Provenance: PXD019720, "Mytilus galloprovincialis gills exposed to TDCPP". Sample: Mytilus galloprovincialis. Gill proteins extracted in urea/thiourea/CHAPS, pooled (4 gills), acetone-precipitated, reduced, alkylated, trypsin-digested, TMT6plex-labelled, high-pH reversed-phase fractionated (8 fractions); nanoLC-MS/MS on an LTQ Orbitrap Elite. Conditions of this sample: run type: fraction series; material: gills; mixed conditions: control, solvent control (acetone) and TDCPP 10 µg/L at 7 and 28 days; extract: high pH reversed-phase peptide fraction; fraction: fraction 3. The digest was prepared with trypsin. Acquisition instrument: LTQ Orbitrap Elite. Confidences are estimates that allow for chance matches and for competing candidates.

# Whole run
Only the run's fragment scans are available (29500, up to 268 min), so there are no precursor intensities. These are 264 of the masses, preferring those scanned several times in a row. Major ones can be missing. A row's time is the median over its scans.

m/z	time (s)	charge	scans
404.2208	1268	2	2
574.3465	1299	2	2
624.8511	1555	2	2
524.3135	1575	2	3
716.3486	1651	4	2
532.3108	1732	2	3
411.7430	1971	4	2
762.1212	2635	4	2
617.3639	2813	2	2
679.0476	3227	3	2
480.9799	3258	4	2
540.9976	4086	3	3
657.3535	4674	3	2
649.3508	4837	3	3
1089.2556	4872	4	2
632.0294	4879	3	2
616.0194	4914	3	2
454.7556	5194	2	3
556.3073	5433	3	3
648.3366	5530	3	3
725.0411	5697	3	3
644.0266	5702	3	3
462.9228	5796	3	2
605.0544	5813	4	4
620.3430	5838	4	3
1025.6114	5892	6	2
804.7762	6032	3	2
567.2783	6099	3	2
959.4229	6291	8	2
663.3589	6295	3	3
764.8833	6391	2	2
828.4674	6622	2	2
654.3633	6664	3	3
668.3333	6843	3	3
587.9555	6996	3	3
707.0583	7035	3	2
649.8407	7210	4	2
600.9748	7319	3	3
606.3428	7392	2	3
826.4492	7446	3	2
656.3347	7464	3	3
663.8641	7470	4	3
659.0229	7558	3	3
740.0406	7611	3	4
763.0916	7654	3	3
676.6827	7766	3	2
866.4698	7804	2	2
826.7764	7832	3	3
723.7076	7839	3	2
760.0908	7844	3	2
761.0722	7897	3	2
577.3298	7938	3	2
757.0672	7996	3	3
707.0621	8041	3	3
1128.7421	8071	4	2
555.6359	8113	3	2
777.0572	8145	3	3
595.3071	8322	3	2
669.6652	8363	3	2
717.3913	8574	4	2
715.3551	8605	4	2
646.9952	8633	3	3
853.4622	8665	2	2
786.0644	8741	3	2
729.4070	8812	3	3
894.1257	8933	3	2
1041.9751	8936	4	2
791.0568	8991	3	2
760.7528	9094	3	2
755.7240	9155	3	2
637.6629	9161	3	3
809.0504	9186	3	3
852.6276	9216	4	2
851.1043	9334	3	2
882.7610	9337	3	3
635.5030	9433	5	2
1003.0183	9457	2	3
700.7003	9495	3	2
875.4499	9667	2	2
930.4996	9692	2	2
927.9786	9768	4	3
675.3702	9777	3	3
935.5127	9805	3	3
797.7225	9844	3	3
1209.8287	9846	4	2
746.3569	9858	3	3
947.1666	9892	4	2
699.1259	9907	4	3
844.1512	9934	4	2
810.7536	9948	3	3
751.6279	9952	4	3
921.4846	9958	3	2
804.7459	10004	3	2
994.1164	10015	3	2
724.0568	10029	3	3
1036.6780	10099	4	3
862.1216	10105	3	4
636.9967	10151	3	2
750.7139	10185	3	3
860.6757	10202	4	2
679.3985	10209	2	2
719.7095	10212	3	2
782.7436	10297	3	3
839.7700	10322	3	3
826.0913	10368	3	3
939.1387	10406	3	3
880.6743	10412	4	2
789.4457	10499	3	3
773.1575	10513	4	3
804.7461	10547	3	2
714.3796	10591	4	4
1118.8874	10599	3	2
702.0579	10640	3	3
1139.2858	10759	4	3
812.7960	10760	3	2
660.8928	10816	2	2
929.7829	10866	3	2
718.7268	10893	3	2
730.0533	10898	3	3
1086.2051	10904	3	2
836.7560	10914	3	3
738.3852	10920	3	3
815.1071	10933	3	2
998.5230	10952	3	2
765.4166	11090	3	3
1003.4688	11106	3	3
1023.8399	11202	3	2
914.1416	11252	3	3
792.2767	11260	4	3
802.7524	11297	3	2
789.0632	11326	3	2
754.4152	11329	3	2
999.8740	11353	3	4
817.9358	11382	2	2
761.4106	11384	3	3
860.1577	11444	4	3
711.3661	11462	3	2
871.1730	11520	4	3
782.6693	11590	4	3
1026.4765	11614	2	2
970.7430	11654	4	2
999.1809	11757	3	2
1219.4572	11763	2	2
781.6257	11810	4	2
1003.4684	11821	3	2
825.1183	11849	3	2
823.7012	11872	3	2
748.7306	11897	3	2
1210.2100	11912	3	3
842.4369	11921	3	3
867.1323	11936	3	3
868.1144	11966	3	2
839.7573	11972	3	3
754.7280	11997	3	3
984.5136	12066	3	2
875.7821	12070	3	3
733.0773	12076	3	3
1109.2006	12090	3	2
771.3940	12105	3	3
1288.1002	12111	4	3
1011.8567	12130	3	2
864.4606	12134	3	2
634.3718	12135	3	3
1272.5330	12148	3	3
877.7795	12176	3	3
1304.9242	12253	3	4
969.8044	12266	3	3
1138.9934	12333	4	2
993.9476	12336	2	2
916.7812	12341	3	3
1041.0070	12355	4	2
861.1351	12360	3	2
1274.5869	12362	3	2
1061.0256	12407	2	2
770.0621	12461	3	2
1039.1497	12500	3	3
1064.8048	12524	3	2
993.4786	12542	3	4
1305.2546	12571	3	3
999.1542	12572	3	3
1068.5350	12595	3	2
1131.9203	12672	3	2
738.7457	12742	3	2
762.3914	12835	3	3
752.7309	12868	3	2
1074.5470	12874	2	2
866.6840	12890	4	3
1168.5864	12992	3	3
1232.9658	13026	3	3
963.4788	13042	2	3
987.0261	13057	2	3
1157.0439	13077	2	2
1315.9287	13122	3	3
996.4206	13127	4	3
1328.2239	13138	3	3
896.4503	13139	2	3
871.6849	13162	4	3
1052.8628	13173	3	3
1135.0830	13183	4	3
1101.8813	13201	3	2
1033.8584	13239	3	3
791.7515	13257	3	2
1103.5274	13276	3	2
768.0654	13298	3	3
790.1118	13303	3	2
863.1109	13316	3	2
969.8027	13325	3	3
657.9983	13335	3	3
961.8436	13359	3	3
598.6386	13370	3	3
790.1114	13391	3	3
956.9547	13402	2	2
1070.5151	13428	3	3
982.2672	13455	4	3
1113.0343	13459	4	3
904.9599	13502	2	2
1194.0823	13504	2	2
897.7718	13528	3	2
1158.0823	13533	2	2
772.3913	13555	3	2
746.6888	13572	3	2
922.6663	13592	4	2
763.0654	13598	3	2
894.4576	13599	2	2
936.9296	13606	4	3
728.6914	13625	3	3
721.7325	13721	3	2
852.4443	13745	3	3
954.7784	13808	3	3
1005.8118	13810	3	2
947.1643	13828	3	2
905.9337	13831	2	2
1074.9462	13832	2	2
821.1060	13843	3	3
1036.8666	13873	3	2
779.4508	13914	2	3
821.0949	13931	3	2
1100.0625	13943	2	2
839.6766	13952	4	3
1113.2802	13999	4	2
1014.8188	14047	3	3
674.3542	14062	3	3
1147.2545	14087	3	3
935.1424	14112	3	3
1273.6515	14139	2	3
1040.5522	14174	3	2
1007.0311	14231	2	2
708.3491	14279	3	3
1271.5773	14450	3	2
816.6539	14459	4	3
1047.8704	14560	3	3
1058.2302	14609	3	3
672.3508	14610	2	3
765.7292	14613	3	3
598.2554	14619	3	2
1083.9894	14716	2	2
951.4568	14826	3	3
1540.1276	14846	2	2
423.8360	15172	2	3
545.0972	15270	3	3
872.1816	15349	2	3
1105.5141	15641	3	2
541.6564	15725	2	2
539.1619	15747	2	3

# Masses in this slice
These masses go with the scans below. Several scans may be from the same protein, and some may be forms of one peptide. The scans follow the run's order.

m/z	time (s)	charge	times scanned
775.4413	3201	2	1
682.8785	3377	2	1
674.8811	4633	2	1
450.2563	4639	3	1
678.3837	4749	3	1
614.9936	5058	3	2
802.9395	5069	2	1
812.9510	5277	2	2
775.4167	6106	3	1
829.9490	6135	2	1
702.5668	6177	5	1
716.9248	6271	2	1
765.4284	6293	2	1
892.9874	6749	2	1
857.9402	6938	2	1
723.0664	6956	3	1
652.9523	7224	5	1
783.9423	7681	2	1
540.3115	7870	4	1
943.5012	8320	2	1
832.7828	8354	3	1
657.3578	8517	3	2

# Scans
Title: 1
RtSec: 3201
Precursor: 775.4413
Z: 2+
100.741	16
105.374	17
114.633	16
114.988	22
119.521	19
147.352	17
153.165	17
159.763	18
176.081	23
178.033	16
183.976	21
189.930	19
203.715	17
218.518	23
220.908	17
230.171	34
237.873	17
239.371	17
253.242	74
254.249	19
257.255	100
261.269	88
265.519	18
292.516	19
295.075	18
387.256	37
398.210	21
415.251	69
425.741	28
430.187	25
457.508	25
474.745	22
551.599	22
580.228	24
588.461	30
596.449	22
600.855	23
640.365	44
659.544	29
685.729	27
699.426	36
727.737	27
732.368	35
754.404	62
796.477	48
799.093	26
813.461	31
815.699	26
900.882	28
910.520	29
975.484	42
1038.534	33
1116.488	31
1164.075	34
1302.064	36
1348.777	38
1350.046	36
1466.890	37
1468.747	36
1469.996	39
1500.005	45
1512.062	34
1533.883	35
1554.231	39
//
Proposed sequence: (tmt)-GQPQGGPPPEK(tmt)
Confidence: fairly high
Fragment matches: 699.426 is y4; 796.477 is y5; 910.520 is y7; 415.251 is b2; 640.365 is b4; 754.404 is b6; 387.256 is a2; 230.171 is intact tag

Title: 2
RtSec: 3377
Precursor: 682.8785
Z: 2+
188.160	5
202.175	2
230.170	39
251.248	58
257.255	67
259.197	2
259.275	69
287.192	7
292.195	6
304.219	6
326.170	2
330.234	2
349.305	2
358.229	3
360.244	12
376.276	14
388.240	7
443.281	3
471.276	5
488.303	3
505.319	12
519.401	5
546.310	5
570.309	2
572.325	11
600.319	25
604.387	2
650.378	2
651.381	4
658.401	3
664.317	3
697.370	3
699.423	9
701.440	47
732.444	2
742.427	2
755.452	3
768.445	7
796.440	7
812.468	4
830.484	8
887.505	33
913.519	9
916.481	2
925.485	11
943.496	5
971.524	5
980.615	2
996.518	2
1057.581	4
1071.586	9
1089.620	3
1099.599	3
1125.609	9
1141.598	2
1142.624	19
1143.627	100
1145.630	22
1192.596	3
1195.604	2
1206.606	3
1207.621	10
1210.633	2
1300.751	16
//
Proposed sequence: (tmt)-GTM(ox)EPVEK(tmt)
Confidence: high
Fragment matches: 376.276 is y1; 505.319 is y2; 604.387 is y3; 701.440 is y4; 830.484 is y5; 287.192 is b1; 388.240 is b2; 664.317 is b4; 812.468 is y5-18; 913.519 is y6-64; 471.276 is b3-64; 600.319 is b4-64; 697.370 is b5-64; 796.440 is b6-64; 925.485 is b7-64; 259.197 is a1; 360.244 is a2; 230.170 is intact tag

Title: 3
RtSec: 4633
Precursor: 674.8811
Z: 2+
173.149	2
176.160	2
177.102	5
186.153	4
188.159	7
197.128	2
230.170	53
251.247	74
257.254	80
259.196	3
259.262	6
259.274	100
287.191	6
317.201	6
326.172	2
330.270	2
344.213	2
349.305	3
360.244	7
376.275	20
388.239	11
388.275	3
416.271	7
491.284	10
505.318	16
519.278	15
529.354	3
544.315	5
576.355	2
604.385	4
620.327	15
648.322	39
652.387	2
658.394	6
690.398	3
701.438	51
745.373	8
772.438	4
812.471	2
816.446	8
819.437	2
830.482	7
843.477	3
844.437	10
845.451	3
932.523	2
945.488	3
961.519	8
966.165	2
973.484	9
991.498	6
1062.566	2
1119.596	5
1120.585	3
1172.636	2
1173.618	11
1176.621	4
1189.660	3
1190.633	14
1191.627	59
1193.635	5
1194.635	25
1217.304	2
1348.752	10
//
Compared with scan 2, the neutral mass is about 15.99 Da lighter. Shared peaks include that scan's b1, b2, y1, y2, y3, y4 and y5. Shifted by that mass: scan 2's b4 to 648.322.
Proposed sequence: (tmt)-GTMEPVEK(tmt)
Confidence: high
Fragment matches: 376.275 is y1; 505.318 is y2; 604.385 is y3; 701.438 is y4; 830.482 is y5; 961.519 is y6; 1062.566 is y7; 287.191 is b1; 388.239 is b2; 519.278 is b3; 648.322 is b4; 745.373 is b5; 844.437 is b6; 973.484 is b7; 812.471 is y5-18; 259.196 is a1; 360.244 is a2; 491.284 is a3; 620.327 is a4; 816.446 is a6; 945.488 is a7; 1348.752 is precursor; 326.172 is internal-EPV; 230.170 is intact tag
Probable second peptide in the scan: (tmt)-SVIENAEK(tmt), 2+, precursor 674.40. Ions: 416.271 is b2; 529.354 is b3; 576.355 is y3; 658.394 is b4; 690.398 is y4; 772.438 is b5; 819.437 is y5; 843.477 is b6; 932.523 is y6

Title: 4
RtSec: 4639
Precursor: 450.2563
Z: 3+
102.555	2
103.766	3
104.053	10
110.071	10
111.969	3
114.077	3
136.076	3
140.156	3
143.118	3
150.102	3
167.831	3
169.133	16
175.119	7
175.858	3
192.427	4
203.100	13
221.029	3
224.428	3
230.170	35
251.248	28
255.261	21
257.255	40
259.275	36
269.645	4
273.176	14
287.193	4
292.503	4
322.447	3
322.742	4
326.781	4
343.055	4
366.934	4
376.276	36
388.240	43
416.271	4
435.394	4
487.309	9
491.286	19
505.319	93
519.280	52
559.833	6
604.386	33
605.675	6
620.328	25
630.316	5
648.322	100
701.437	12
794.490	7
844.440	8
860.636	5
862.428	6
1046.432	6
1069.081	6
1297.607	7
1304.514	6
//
The same neutral mass as scan 3, at another charge and at about the same time. Shared peaks include scan 3's b2, b3, b4, b6, y1, y2, y3 and y4.
Proposed sequence: (tmt)-GTMEPVEK(tmt)
Confidence: high
Fragment matches: 376.276 is y1; 505.319 is y2; 604.386 is y3; 701.437 is y4; 287.193 is b1; 388.240 is b2; 519.280 is b3; 648.322 is b4; 844.440 is b6; 487.309 is y2-18; 630.316 is b4-18; 491.286 is a3; 620.328 is a4; 104.053 is imm. M; 230.170 is intact tag

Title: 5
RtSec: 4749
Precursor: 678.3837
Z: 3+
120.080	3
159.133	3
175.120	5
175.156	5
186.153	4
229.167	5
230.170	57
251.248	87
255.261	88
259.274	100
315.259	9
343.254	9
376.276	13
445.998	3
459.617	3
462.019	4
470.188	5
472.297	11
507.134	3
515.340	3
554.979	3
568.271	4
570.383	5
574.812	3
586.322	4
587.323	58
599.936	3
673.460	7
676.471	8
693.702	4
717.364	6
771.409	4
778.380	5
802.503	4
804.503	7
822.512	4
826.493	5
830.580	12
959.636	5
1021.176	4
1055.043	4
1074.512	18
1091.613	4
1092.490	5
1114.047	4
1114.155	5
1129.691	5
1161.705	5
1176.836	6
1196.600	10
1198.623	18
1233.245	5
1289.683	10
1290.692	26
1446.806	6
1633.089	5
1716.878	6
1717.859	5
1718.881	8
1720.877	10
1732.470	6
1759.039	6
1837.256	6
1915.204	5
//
Proposed sequence: (tmt)-IEDPSSTDEPK(tmt)K(tmt)
Confidence: high
Fragment matches: 376.276 is y1; 830.580 is y3; 959.636 is y4; 343.254 is b1; 472.297 is b2; 587.323 is b3; 771.409 is b5; 1074.512 is b8; 315.259 is a1; 230.170 is intact tag

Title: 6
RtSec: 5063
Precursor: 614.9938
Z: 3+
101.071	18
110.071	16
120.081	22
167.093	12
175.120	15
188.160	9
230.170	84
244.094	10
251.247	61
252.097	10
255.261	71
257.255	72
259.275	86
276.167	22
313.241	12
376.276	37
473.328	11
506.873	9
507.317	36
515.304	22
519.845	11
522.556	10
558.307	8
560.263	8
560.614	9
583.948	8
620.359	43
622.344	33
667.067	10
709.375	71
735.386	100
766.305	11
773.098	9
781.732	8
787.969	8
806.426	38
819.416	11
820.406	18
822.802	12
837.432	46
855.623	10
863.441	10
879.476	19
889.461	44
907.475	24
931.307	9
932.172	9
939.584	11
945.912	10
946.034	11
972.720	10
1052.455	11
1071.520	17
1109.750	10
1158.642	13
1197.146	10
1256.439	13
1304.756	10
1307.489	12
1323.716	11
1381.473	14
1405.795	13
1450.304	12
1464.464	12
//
Proposed sequence: K(tmt)FDDATVQSDMK(tmt)
Confidence: high
Fragment matches: 376.276 is y1; 507.317 is y2; 622.344 is y3; 709.375 is y4; 837.432 is y5; 620.359 is b3; 735.386 is b4; 806.426 is b5; 907.475 is b6; 819.416 is y5-18; 820.406 is y5-17; 889.461 is b6-18; 879.476 is a6; 101.071 is imm. Q; 120.081 is imm. F; 230.170 is intact tag

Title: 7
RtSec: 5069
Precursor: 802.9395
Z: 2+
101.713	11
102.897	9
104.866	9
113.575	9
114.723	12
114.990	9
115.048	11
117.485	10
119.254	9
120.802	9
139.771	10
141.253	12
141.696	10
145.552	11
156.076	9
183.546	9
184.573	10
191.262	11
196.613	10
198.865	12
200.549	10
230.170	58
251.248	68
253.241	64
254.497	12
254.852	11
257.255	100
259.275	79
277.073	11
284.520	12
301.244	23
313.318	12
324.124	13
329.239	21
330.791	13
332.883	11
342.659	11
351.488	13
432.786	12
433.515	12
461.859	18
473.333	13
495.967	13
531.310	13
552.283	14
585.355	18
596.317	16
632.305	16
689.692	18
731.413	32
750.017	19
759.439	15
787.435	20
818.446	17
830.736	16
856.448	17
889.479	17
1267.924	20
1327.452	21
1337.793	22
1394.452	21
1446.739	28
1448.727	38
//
Proposed sequence: (tmt)-VGQAMASPEEK(tmt)
Confidence: fairly high
Fragment matches: 731.413 is y4; 818.446 is y5; 889.479 is y6; 329.239 is b1; 585.355 is b4; 787.435 is b6; 856.448 is b7-18; 301.244 is a1; 759.439 is a6; 230.170 is intact tag

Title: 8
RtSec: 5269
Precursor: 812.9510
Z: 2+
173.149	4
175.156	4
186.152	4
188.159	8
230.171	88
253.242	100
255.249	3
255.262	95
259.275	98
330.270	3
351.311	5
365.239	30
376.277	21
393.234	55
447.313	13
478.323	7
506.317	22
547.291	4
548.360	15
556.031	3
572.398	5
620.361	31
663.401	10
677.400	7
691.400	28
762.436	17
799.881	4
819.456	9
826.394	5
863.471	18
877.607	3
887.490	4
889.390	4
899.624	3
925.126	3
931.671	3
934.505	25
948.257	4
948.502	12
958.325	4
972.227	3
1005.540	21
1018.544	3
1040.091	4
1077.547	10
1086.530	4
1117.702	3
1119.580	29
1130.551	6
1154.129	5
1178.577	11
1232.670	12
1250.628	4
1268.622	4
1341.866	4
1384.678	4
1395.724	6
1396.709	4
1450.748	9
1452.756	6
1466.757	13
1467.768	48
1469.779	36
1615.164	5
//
Proposed sequence: (tmt)-YINAAGEETAK(tmt)
Confidence: high
Fragment matches: 376.277 is y1; 447.313 is y2; 548.360 is y3; 677.400 is y4; 863.471 is y6; 934.505 is y7; 1005.540 is y8; 1119.580 is y9; 1232.670 is y10; 393.234 is b1; 506.317 is b2; 620.361 is b3; 691.400 is b4; 762.436 is b5; 819.456 is b6; 948.502 is b7; 1077.547 is b8; 1178.577 is b9; 365.239 is a1; 478.323 is a2; 663.401 is a4; 230.171 is intact tag

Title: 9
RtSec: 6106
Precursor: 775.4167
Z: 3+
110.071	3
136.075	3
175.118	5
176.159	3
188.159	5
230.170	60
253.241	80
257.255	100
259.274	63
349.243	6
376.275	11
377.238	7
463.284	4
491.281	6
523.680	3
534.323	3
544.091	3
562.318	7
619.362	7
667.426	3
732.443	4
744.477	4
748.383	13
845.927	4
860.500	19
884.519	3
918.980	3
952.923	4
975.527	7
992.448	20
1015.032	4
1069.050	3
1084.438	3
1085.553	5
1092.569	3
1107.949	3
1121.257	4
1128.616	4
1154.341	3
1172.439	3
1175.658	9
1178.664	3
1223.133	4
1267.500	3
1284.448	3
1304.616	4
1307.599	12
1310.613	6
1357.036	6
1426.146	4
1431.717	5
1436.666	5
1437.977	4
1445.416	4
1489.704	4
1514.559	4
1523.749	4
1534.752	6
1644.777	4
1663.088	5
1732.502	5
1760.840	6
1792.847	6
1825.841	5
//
Proposed sequence: (tmt)-FNAADEDK(tmt)DGALNEK(tmt)
Confidence: high
Fragment matches: 376.275 is y1; 619.362 is y3; 732.443 is y4; 860.500 is y6; 975.527 is y7; 377.238 is b1; 491.281 is b2; 562.318 is b3; 748.383 is b5; 992.448 is b7; 349.243 is a1; 463.284 is a2; 534.323 is a3; 230.170 is intact tag

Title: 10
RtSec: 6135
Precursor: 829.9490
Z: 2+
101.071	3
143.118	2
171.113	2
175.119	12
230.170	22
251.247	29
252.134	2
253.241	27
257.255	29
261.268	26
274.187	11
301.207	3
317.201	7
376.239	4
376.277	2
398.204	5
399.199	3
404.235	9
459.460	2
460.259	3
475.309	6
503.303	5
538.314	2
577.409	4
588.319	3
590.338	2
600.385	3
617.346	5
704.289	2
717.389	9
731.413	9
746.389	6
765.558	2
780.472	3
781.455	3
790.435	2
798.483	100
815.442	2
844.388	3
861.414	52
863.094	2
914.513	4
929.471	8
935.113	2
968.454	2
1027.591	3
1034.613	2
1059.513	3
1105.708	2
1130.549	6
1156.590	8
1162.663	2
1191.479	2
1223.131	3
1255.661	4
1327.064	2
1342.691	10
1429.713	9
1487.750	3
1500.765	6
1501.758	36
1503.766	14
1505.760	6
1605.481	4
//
Proposed sequence: (tmt)-SSVNEDPTAQLIR
Confidence: high
Fragment matches: 175.119 is y1; 600.385 is y5; 798.483 is y7; 1156.590 is y10; 1255.661 is y11; 1342.691 is y12; 317.201 is b1; 404.235 is b2; 503.303 is b3; 617.346 is b4; 746.389 is b5; 861.414 is b6; 1059.513 is b8; 1130.549 is b9; 780.472 is y7-18; 781.455 is y7-17; 844.388 is b6-17; 376.239 is a2; 475.309 is a3; 398.204 is internal-PTAQ; 101.071 is imm. Q; 230.170 is intact tag
Probable second peptide in the scan: (tmt)-ETQVQVLEQK(tmt), 2+, precursor 830.49. Ions: 376.277 is y1; 460.259 is b2; 588.319 is b3; 815.442 is b5; 914.513 is b6; 1027.591 is b7

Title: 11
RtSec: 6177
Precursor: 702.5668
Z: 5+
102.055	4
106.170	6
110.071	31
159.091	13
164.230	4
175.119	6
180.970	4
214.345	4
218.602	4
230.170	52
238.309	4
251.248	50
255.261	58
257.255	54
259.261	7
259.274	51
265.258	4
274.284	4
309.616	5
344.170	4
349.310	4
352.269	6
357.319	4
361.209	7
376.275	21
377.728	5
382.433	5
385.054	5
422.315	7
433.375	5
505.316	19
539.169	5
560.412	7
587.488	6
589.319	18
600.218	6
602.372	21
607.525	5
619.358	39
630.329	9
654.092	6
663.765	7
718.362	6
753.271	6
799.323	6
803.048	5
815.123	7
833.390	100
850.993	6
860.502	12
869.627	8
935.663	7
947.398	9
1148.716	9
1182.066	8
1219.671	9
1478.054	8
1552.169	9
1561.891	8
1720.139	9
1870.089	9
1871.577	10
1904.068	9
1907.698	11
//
Against scan 9, this peptide measures about 1184.57 Da heavier. Shared peaks include scan 9's y1, y3 and y6.
Proposed sequence: (tmt)-MVEEDHSK(tmt)FNAADEDK(tmt)DGALNEK(tmt)
Confidence: fairly high
Fragment matches: 376.275 is y1; 505.316 is y2; 619.358 is y3; 860.502 is y6; 361.209 is b1; 589.319 is b3; 718.362 is b4; 833.390 is b5; 102.055 is imm. E; 110.071 is imm. H; 230.170 is intact tag

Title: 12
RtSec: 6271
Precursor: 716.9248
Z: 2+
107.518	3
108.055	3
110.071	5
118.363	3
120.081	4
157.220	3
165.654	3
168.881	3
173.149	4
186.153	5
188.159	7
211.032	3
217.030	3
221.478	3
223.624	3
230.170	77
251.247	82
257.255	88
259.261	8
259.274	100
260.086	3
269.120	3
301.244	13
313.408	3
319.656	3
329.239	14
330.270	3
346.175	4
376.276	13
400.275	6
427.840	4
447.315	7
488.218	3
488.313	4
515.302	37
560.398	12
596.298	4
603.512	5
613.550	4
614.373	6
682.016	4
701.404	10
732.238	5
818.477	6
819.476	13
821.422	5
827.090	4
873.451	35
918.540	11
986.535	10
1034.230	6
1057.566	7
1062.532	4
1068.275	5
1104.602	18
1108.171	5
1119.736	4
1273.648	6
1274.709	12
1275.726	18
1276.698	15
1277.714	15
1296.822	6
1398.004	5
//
Proposed sequence: (tmt)-VADVSGDIAK(tmt)
Confidence: high
Fragment matches: 376.276 is y1; 447.315 is y2; 560.398 is y3; 819.476 is y6; 918.540 is y7; 1104.602 is y9; 329.239 is b1; 400.275 is b2; 515.302 is b3; 614.373 is b4; 701.404 is b5; 873.451 is b7; 986.535 is b8; 1057.566 is b9; 301.244 is a1; 260.086 is internal-SGD; 230.170 is intact tag

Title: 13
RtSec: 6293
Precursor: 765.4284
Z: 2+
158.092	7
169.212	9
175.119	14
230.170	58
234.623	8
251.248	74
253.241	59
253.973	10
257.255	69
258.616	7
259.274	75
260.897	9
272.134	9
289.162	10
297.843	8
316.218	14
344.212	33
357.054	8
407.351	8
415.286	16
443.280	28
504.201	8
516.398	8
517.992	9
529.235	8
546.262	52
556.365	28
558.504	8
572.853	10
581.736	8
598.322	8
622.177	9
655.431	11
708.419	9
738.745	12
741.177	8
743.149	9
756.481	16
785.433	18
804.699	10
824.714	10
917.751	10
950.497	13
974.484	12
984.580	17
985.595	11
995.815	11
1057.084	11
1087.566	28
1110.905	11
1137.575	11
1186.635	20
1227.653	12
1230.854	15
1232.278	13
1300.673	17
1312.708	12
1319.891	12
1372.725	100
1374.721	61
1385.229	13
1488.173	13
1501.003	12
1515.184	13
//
Proposed sequence: (tmt)-NVIVTIDQENR
Confidence: high
Fragment matches: 175.119 is y1; 289.162 is y2; 546.262 is y4; 974.484 is y8; 1087.566 is y9; 1186.635 is y10; 344.212 is b1; 443.280 is b2; 556.365 is b3; 655.431 is b4; 756.481 is b5; 984.580 is b7; 158.092 is y1-17; 272.134 is y2-17; 529.235 is y4-17; 316.218 is a1; 415.286 is a2; 230.170 is intact tag

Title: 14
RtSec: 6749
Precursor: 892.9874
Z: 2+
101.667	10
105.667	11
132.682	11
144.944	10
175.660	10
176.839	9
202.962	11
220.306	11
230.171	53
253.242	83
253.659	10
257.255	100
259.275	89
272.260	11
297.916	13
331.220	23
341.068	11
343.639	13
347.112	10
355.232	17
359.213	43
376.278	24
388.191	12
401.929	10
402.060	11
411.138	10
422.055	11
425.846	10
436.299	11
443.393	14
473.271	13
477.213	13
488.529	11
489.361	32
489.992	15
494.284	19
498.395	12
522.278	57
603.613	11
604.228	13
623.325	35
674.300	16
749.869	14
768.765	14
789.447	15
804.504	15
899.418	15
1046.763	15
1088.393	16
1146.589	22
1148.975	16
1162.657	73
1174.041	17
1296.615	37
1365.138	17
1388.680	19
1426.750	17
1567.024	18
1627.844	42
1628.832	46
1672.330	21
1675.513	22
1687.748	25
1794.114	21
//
Proposed sequence: (tmt)-EYTPSSSSIDIK(tmt)
Confidence: high
Fragment matches: 376.278 is y1; 489.361 is y2; 804.504 is y5; 1162.657 is y9; 359.213 is b1; 522.278 is b2; 623.325 is b3; 1296.615 is b10; 331.220 is a1; 494.284 is a2; 230.171 is intact tag

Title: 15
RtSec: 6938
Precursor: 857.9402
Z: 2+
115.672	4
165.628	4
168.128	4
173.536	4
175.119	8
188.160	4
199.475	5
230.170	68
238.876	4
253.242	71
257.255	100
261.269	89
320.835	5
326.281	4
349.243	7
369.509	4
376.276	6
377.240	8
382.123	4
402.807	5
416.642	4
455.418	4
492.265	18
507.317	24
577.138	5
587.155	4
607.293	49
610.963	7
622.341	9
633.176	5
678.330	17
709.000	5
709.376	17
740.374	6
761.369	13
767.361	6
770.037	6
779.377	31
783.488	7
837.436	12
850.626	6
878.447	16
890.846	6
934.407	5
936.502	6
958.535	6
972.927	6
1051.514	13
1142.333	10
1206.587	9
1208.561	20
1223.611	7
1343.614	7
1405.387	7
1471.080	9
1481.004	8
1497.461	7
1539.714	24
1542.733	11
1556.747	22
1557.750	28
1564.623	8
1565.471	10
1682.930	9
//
Against scan 6, this peptide measures about 128.09 Da lighter. Shared peaks include scan 6's y1, y2, y3, y4 and y5. Shifted by that mass: that scan's b3 to 492.265 (b2 here), b4 to 607.293 (b3 here), b5 to 678.330 (b4 here), b6 to 779.377 (b5 here).
Proposed sequence: (tmt)-FDDATVQSDMK(tmt)
Confidence: high
Fragment matches: 376.276 is y1; 507.317 is y2; 622.341 is y3; 709.376 is y4; 837.436 is y5; 936.502 is y6; 1223.611 is y9; 377.240 is b1; 492.265 is b2; 607.293 is b3; 678.330 is b4; 779.377 is b5; 878.447 is b6; 1208.561 is b9; 1206.587 is y9-17; 761.369 is b5-18; 349.243 is a1; 230.170 is intact tag

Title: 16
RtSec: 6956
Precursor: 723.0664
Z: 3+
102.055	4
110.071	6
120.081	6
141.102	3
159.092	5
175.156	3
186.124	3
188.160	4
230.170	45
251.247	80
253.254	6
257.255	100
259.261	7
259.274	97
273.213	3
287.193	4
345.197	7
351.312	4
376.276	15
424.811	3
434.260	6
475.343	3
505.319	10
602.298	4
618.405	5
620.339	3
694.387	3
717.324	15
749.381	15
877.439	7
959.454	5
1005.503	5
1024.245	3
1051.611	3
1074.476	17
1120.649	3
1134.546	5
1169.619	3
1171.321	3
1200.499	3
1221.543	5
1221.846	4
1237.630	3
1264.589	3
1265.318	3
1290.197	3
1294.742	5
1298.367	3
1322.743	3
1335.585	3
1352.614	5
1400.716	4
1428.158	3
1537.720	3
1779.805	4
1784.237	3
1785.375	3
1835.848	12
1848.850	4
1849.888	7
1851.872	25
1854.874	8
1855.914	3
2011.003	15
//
Proposed sequence: (tmt)-DQEDLEDFNK(tmt)VK(tmt)
Confidence: fairly high
Fragment matches: 376.276 is y1; 475.343 is y2; 345.197 is b1; 602.298 is b3; 717.324 is b4; 959.454 is b6; 1074.476 is b7; 1221.543 is b8; 1335.585 is b9; 102.055 is imm. E; 120.081 is imm. F; 230.170 is intact tag
Probable second peptide in the scan: (tmt)-GFWEQQEEERIEK(tmt), 3+, precursor 722.71. Ions: 434.260 is b2; 505.319 is y2; 618.405 is y3; 620.339 is b3; 749.381 is b4; 877.439 is b5; 1005.503 is b6; 1134.546 is b7

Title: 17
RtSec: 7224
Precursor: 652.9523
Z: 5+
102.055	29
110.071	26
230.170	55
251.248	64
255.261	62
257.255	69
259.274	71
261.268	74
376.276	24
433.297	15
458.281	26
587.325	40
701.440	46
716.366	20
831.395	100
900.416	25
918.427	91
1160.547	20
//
Proposed sequence: (tmt)-LDEEDSLEQLK(tmt)EHDTDK(tmt)DGK(tmt)
Confidence: fairly high
Fragment matches: 376.276 is y1; 433.297 is y2; 458.281 is b2; 587.325 is b3; 716.366 is b4; 831.395 is b5; 918.427 is b6; 1160.547 is b8; 900.416 is b6-18; 102.055 is imm. E; 110.071 is imm. H; 230.170 is intact tag

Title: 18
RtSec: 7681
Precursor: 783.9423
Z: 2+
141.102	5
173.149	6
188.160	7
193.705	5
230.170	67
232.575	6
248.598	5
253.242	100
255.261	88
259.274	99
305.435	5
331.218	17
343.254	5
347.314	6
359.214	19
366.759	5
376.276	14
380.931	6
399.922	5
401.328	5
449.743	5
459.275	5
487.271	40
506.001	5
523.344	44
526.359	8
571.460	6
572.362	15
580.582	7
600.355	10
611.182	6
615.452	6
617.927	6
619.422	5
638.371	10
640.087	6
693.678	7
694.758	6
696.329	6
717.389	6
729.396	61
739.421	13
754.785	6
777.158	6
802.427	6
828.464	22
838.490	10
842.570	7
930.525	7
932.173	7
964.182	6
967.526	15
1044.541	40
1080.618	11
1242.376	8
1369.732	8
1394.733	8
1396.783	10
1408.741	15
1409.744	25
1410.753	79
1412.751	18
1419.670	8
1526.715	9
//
Proposed sequence: (tmt)-EQLEVTDFK(tmt)
Confidence: high
Fragment matches: 376.276 is y1; 523.344 is y2; 638.371 is y3; 739.421 is y4; 838.490 is y5; 967.526 is y6; 1080.618 is y7; 359.214 is b1; 487.271 is b2; 600.355 is b3; 729.396 is b4; 828.464 is b5; 1044.541 is b7; 331.218 is a1; 459.275 is a2; 572.362 is a3; 230.170 is intact tag

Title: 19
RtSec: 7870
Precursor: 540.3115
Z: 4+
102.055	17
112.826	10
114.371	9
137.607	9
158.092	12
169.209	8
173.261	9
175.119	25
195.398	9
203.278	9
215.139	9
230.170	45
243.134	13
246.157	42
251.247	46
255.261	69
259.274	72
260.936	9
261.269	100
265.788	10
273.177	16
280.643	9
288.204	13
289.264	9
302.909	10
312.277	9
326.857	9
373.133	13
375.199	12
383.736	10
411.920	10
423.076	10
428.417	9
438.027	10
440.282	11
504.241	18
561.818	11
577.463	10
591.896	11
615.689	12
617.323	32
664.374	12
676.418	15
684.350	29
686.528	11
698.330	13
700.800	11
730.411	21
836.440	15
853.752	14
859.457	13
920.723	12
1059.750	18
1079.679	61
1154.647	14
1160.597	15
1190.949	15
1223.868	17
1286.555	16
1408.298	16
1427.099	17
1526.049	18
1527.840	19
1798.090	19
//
Proposed sequence: (tmt)-AREDQLK(tmt)ELLEEAR
Confidence: high
Fragment matches: 175.119 is y1; 246.157 is y2; 375.199 is y3; 504.241 is y4; 617.323 is y5; 730.411 is y6; 859.457 is y7; 158.092 is y1-17; 440.282 is b2-17; 684.350 is b4-17; 102.055 is imm. E; 230.170 is intact tag

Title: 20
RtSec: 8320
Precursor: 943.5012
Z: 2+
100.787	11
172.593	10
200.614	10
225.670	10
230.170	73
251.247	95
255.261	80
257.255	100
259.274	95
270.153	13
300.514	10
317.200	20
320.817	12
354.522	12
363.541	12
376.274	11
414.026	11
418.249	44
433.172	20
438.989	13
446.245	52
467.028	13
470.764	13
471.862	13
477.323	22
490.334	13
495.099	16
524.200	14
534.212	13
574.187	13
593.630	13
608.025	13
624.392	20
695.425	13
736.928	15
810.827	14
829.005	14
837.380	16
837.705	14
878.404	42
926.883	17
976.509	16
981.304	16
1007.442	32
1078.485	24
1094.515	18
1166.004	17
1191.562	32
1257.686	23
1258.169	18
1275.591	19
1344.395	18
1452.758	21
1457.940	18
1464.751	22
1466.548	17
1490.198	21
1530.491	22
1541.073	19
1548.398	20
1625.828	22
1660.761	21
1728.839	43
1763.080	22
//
Proposed sequence: (tmt)-SEPYGDEALAFTK(tmt)
Confidence: high
Fragment matches: 376.274 is y1; 477.323 is y2; 624.392 is y3; 695.425 is y4; 317.200 is b1; 446.245 is b2; 878.404 is b6; 1007.442 is b7; 1078.485 is b8; 1191.562 is b9; 418.249 is a2; 433.172 is internal-PYGD; 230.170 is intact tag

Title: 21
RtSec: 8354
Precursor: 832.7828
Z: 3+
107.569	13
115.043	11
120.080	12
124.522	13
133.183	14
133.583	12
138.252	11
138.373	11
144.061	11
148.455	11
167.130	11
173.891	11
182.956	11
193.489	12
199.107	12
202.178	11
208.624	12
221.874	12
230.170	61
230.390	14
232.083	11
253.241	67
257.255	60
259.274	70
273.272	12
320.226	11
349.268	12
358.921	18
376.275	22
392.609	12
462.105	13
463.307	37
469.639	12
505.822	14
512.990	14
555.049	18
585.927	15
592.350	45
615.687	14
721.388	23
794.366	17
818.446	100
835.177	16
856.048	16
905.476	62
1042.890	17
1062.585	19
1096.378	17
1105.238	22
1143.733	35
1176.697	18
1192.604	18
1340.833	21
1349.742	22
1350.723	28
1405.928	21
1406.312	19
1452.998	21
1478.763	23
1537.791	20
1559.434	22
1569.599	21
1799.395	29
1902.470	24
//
Proposed sequence: (tmt)-K(tmt)LEEEFDELSPEESK(tmt)
Confidence: high
Fragment matches: 376.275 is y1; 463.307 is y2; 592.350 is y3; 721.388 is y4; 818.446 is y5; 905.476 is y6; 1349.742 is b7; 1478.763 is b8; 120.080 is imm. F; 230.170 is intact tag

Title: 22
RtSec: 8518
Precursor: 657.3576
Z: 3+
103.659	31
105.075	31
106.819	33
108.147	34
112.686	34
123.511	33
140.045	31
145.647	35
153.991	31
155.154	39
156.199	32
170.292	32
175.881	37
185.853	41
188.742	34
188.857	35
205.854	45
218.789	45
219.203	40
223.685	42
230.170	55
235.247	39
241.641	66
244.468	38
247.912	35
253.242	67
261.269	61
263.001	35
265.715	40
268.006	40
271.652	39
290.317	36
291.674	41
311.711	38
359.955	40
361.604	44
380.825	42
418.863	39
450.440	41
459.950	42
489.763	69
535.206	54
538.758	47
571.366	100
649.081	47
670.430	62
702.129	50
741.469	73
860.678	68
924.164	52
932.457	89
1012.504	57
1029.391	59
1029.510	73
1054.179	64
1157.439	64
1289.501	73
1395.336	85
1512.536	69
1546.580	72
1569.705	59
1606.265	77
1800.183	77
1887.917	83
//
Proposed sequence: (tmt)-EVLVAAEPIQC(cam)QLDR
Confidence: fairly high
Fragment matches: 932.457 is y7; 1029.510 is y8; 571.366 is b3; 670.430 is b4; 741.469 is b5; 230.170 is intact tag

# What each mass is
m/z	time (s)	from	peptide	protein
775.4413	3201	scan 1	(tmt)-GQPQGGPPPEK(tmt)	Staphylococcal nuclease domain-containing protein 1 (A0A8B6CGD1)
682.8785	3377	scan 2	(tmt)-GTM(ox)EPVEK(tmt)	Heat shock 70kDa protein 1/8 (A0A8B6E734)
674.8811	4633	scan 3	(tmt)-GTMEPVEK(tmt)	Heat shock 70kDa protein 1/8 (A0A8B6E734)
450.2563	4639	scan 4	(tmt)-GTMEPVEK(tmt)	Heat shock 70kDa protein 1/8 (A0A8B6E734)
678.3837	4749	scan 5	(tmt)-IEDPSSTDEPK(tmt)K(tmt)	Kinesin-like protein 6 (A0A8B6FW02)
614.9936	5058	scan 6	K(tmt)FDDATVQSDMK(tmt)	Heat shock 70kDa protein 1/8 (A0A8B6E734)
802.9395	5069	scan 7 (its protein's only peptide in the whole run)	(tmt)-VGQAMASPEEK(tmt)	Dolichyl-diphosphooligosaccharide--protein glycosyltransferase subunit STT3A (A0A8B6H044) (rests on one peptide)
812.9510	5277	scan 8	(tmt)-YINAAGEETAK(tmt)	Kinesin-like protein 6 (A0A8B6FW02)
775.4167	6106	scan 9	(tmt)-FNAADEDK(tmt)DGALNEK(tmt)	Reticulocalbin-3 (A0A8B6F3J1)
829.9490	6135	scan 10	(tmt)-SSVNEDPTAQLIR	Kinesin-like protein 6 (A0A8B6FW02)
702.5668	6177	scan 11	(tmt)-MVEEDHSK(tmt)FNAADEDK(tmt)DGALNEK(tmt)	Reticulocalbin-3 (A0A8B6F3J1)
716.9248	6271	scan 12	(tmt)-VADVSGDIAK(tmt)	Staphylococcal nuclease domain-containing protein 1 (A0A8B6CGD1)
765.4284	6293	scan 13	(tmt)-NVIVTIDQENR	V-type H+-transporting ATPase subunit E (A0A8B6C2G0)
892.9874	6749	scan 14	(tmt)-EYTPSSSSIDIK(tmt)	Staphylococcal nuclease domain-containing protein 1 (A0A8B6CGD1)
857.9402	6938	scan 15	(tmt)-FDDATVQSDMK(tmt)	Heat shock 70kDa protein 1/8 (A0A8B6E734)
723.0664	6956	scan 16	(tmt)-DQEDLEDFNK(tmt)VK(tmt)	Reticulocalbin-3 (A0A8B6F3J1)
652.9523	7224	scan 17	(tmt)-LDEEDSLEQLK(tmt)EHDTDK(tmt)DGK(tmt)	Reticulocalbin-3 (A0A8B6F3J1)
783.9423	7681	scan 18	(tmt)-EQLEVTDFK(tmt)	Kinesin-like protein 6 (A0A8B6FW02)
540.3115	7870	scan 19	(tmt)-AREDQLK(tmt)ELLEEAR	V-type H+-transporting ATPase subunit E (A0A8B6C2G0)
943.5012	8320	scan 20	(tmt)-SEPYGDEALAFTK(tmt)	Staphylococcal nuclease domain-containing protein 1 (A0A8B6CGD1)
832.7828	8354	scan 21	(tmt)-K(tmt)LEEEFDELSPEESK(tmt)	Reticulocalbin-3 (A0A8B6F3J1)
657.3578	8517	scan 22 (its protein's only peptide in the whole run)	(tmt)-EVLVAAEPIQC(cam)QLDR	UBX domain-containing protein 6 (A0A8B6DL26) (rests on one peptide)

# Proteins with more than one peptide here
- Scans 1, 12, 14 and 20: 4 peptides of Staphylococcal nuclease domain-containing protein 1 (MGAL_10B092222A, A0A8B6CGD1). These scans cover residues 88-98, 380-391, 551-560 and 622-634 of its 955 residues.
- Scans 2, 3, 4, 6 and 15: 3 peptides of Heat shock 70kDa protein 1/8 (MGAL_10B072421, A0A8B6E734). These scans cover residues 78-89 and 313-320 of its 654 residues.
- Scans 5, 8, 10 and 18: 4 peptides of Kinesin-like protein 6 (MGAL_10B076304, A0A8B6FW02). These scans cover residues 8-19, 215-225, 335-347 and 701-709 of its 1037 residues.
- Scans 9, 11, 16, 17 and 21: 5 peptides of Reticulocalbin-3 (MGAL_10B027368, A0A8B6F3J1). These scans cover residues 58-72, 106-125, 150-161 and 163-185 of its 319 residues.
- Scans 13 and 19: 2 peptides of V-type H+-transporting ATPase subunit E (MGAL_10B062376, A0A8B6C2G0). These scans cover residues 86-99 and 162-172 of its 226 residues.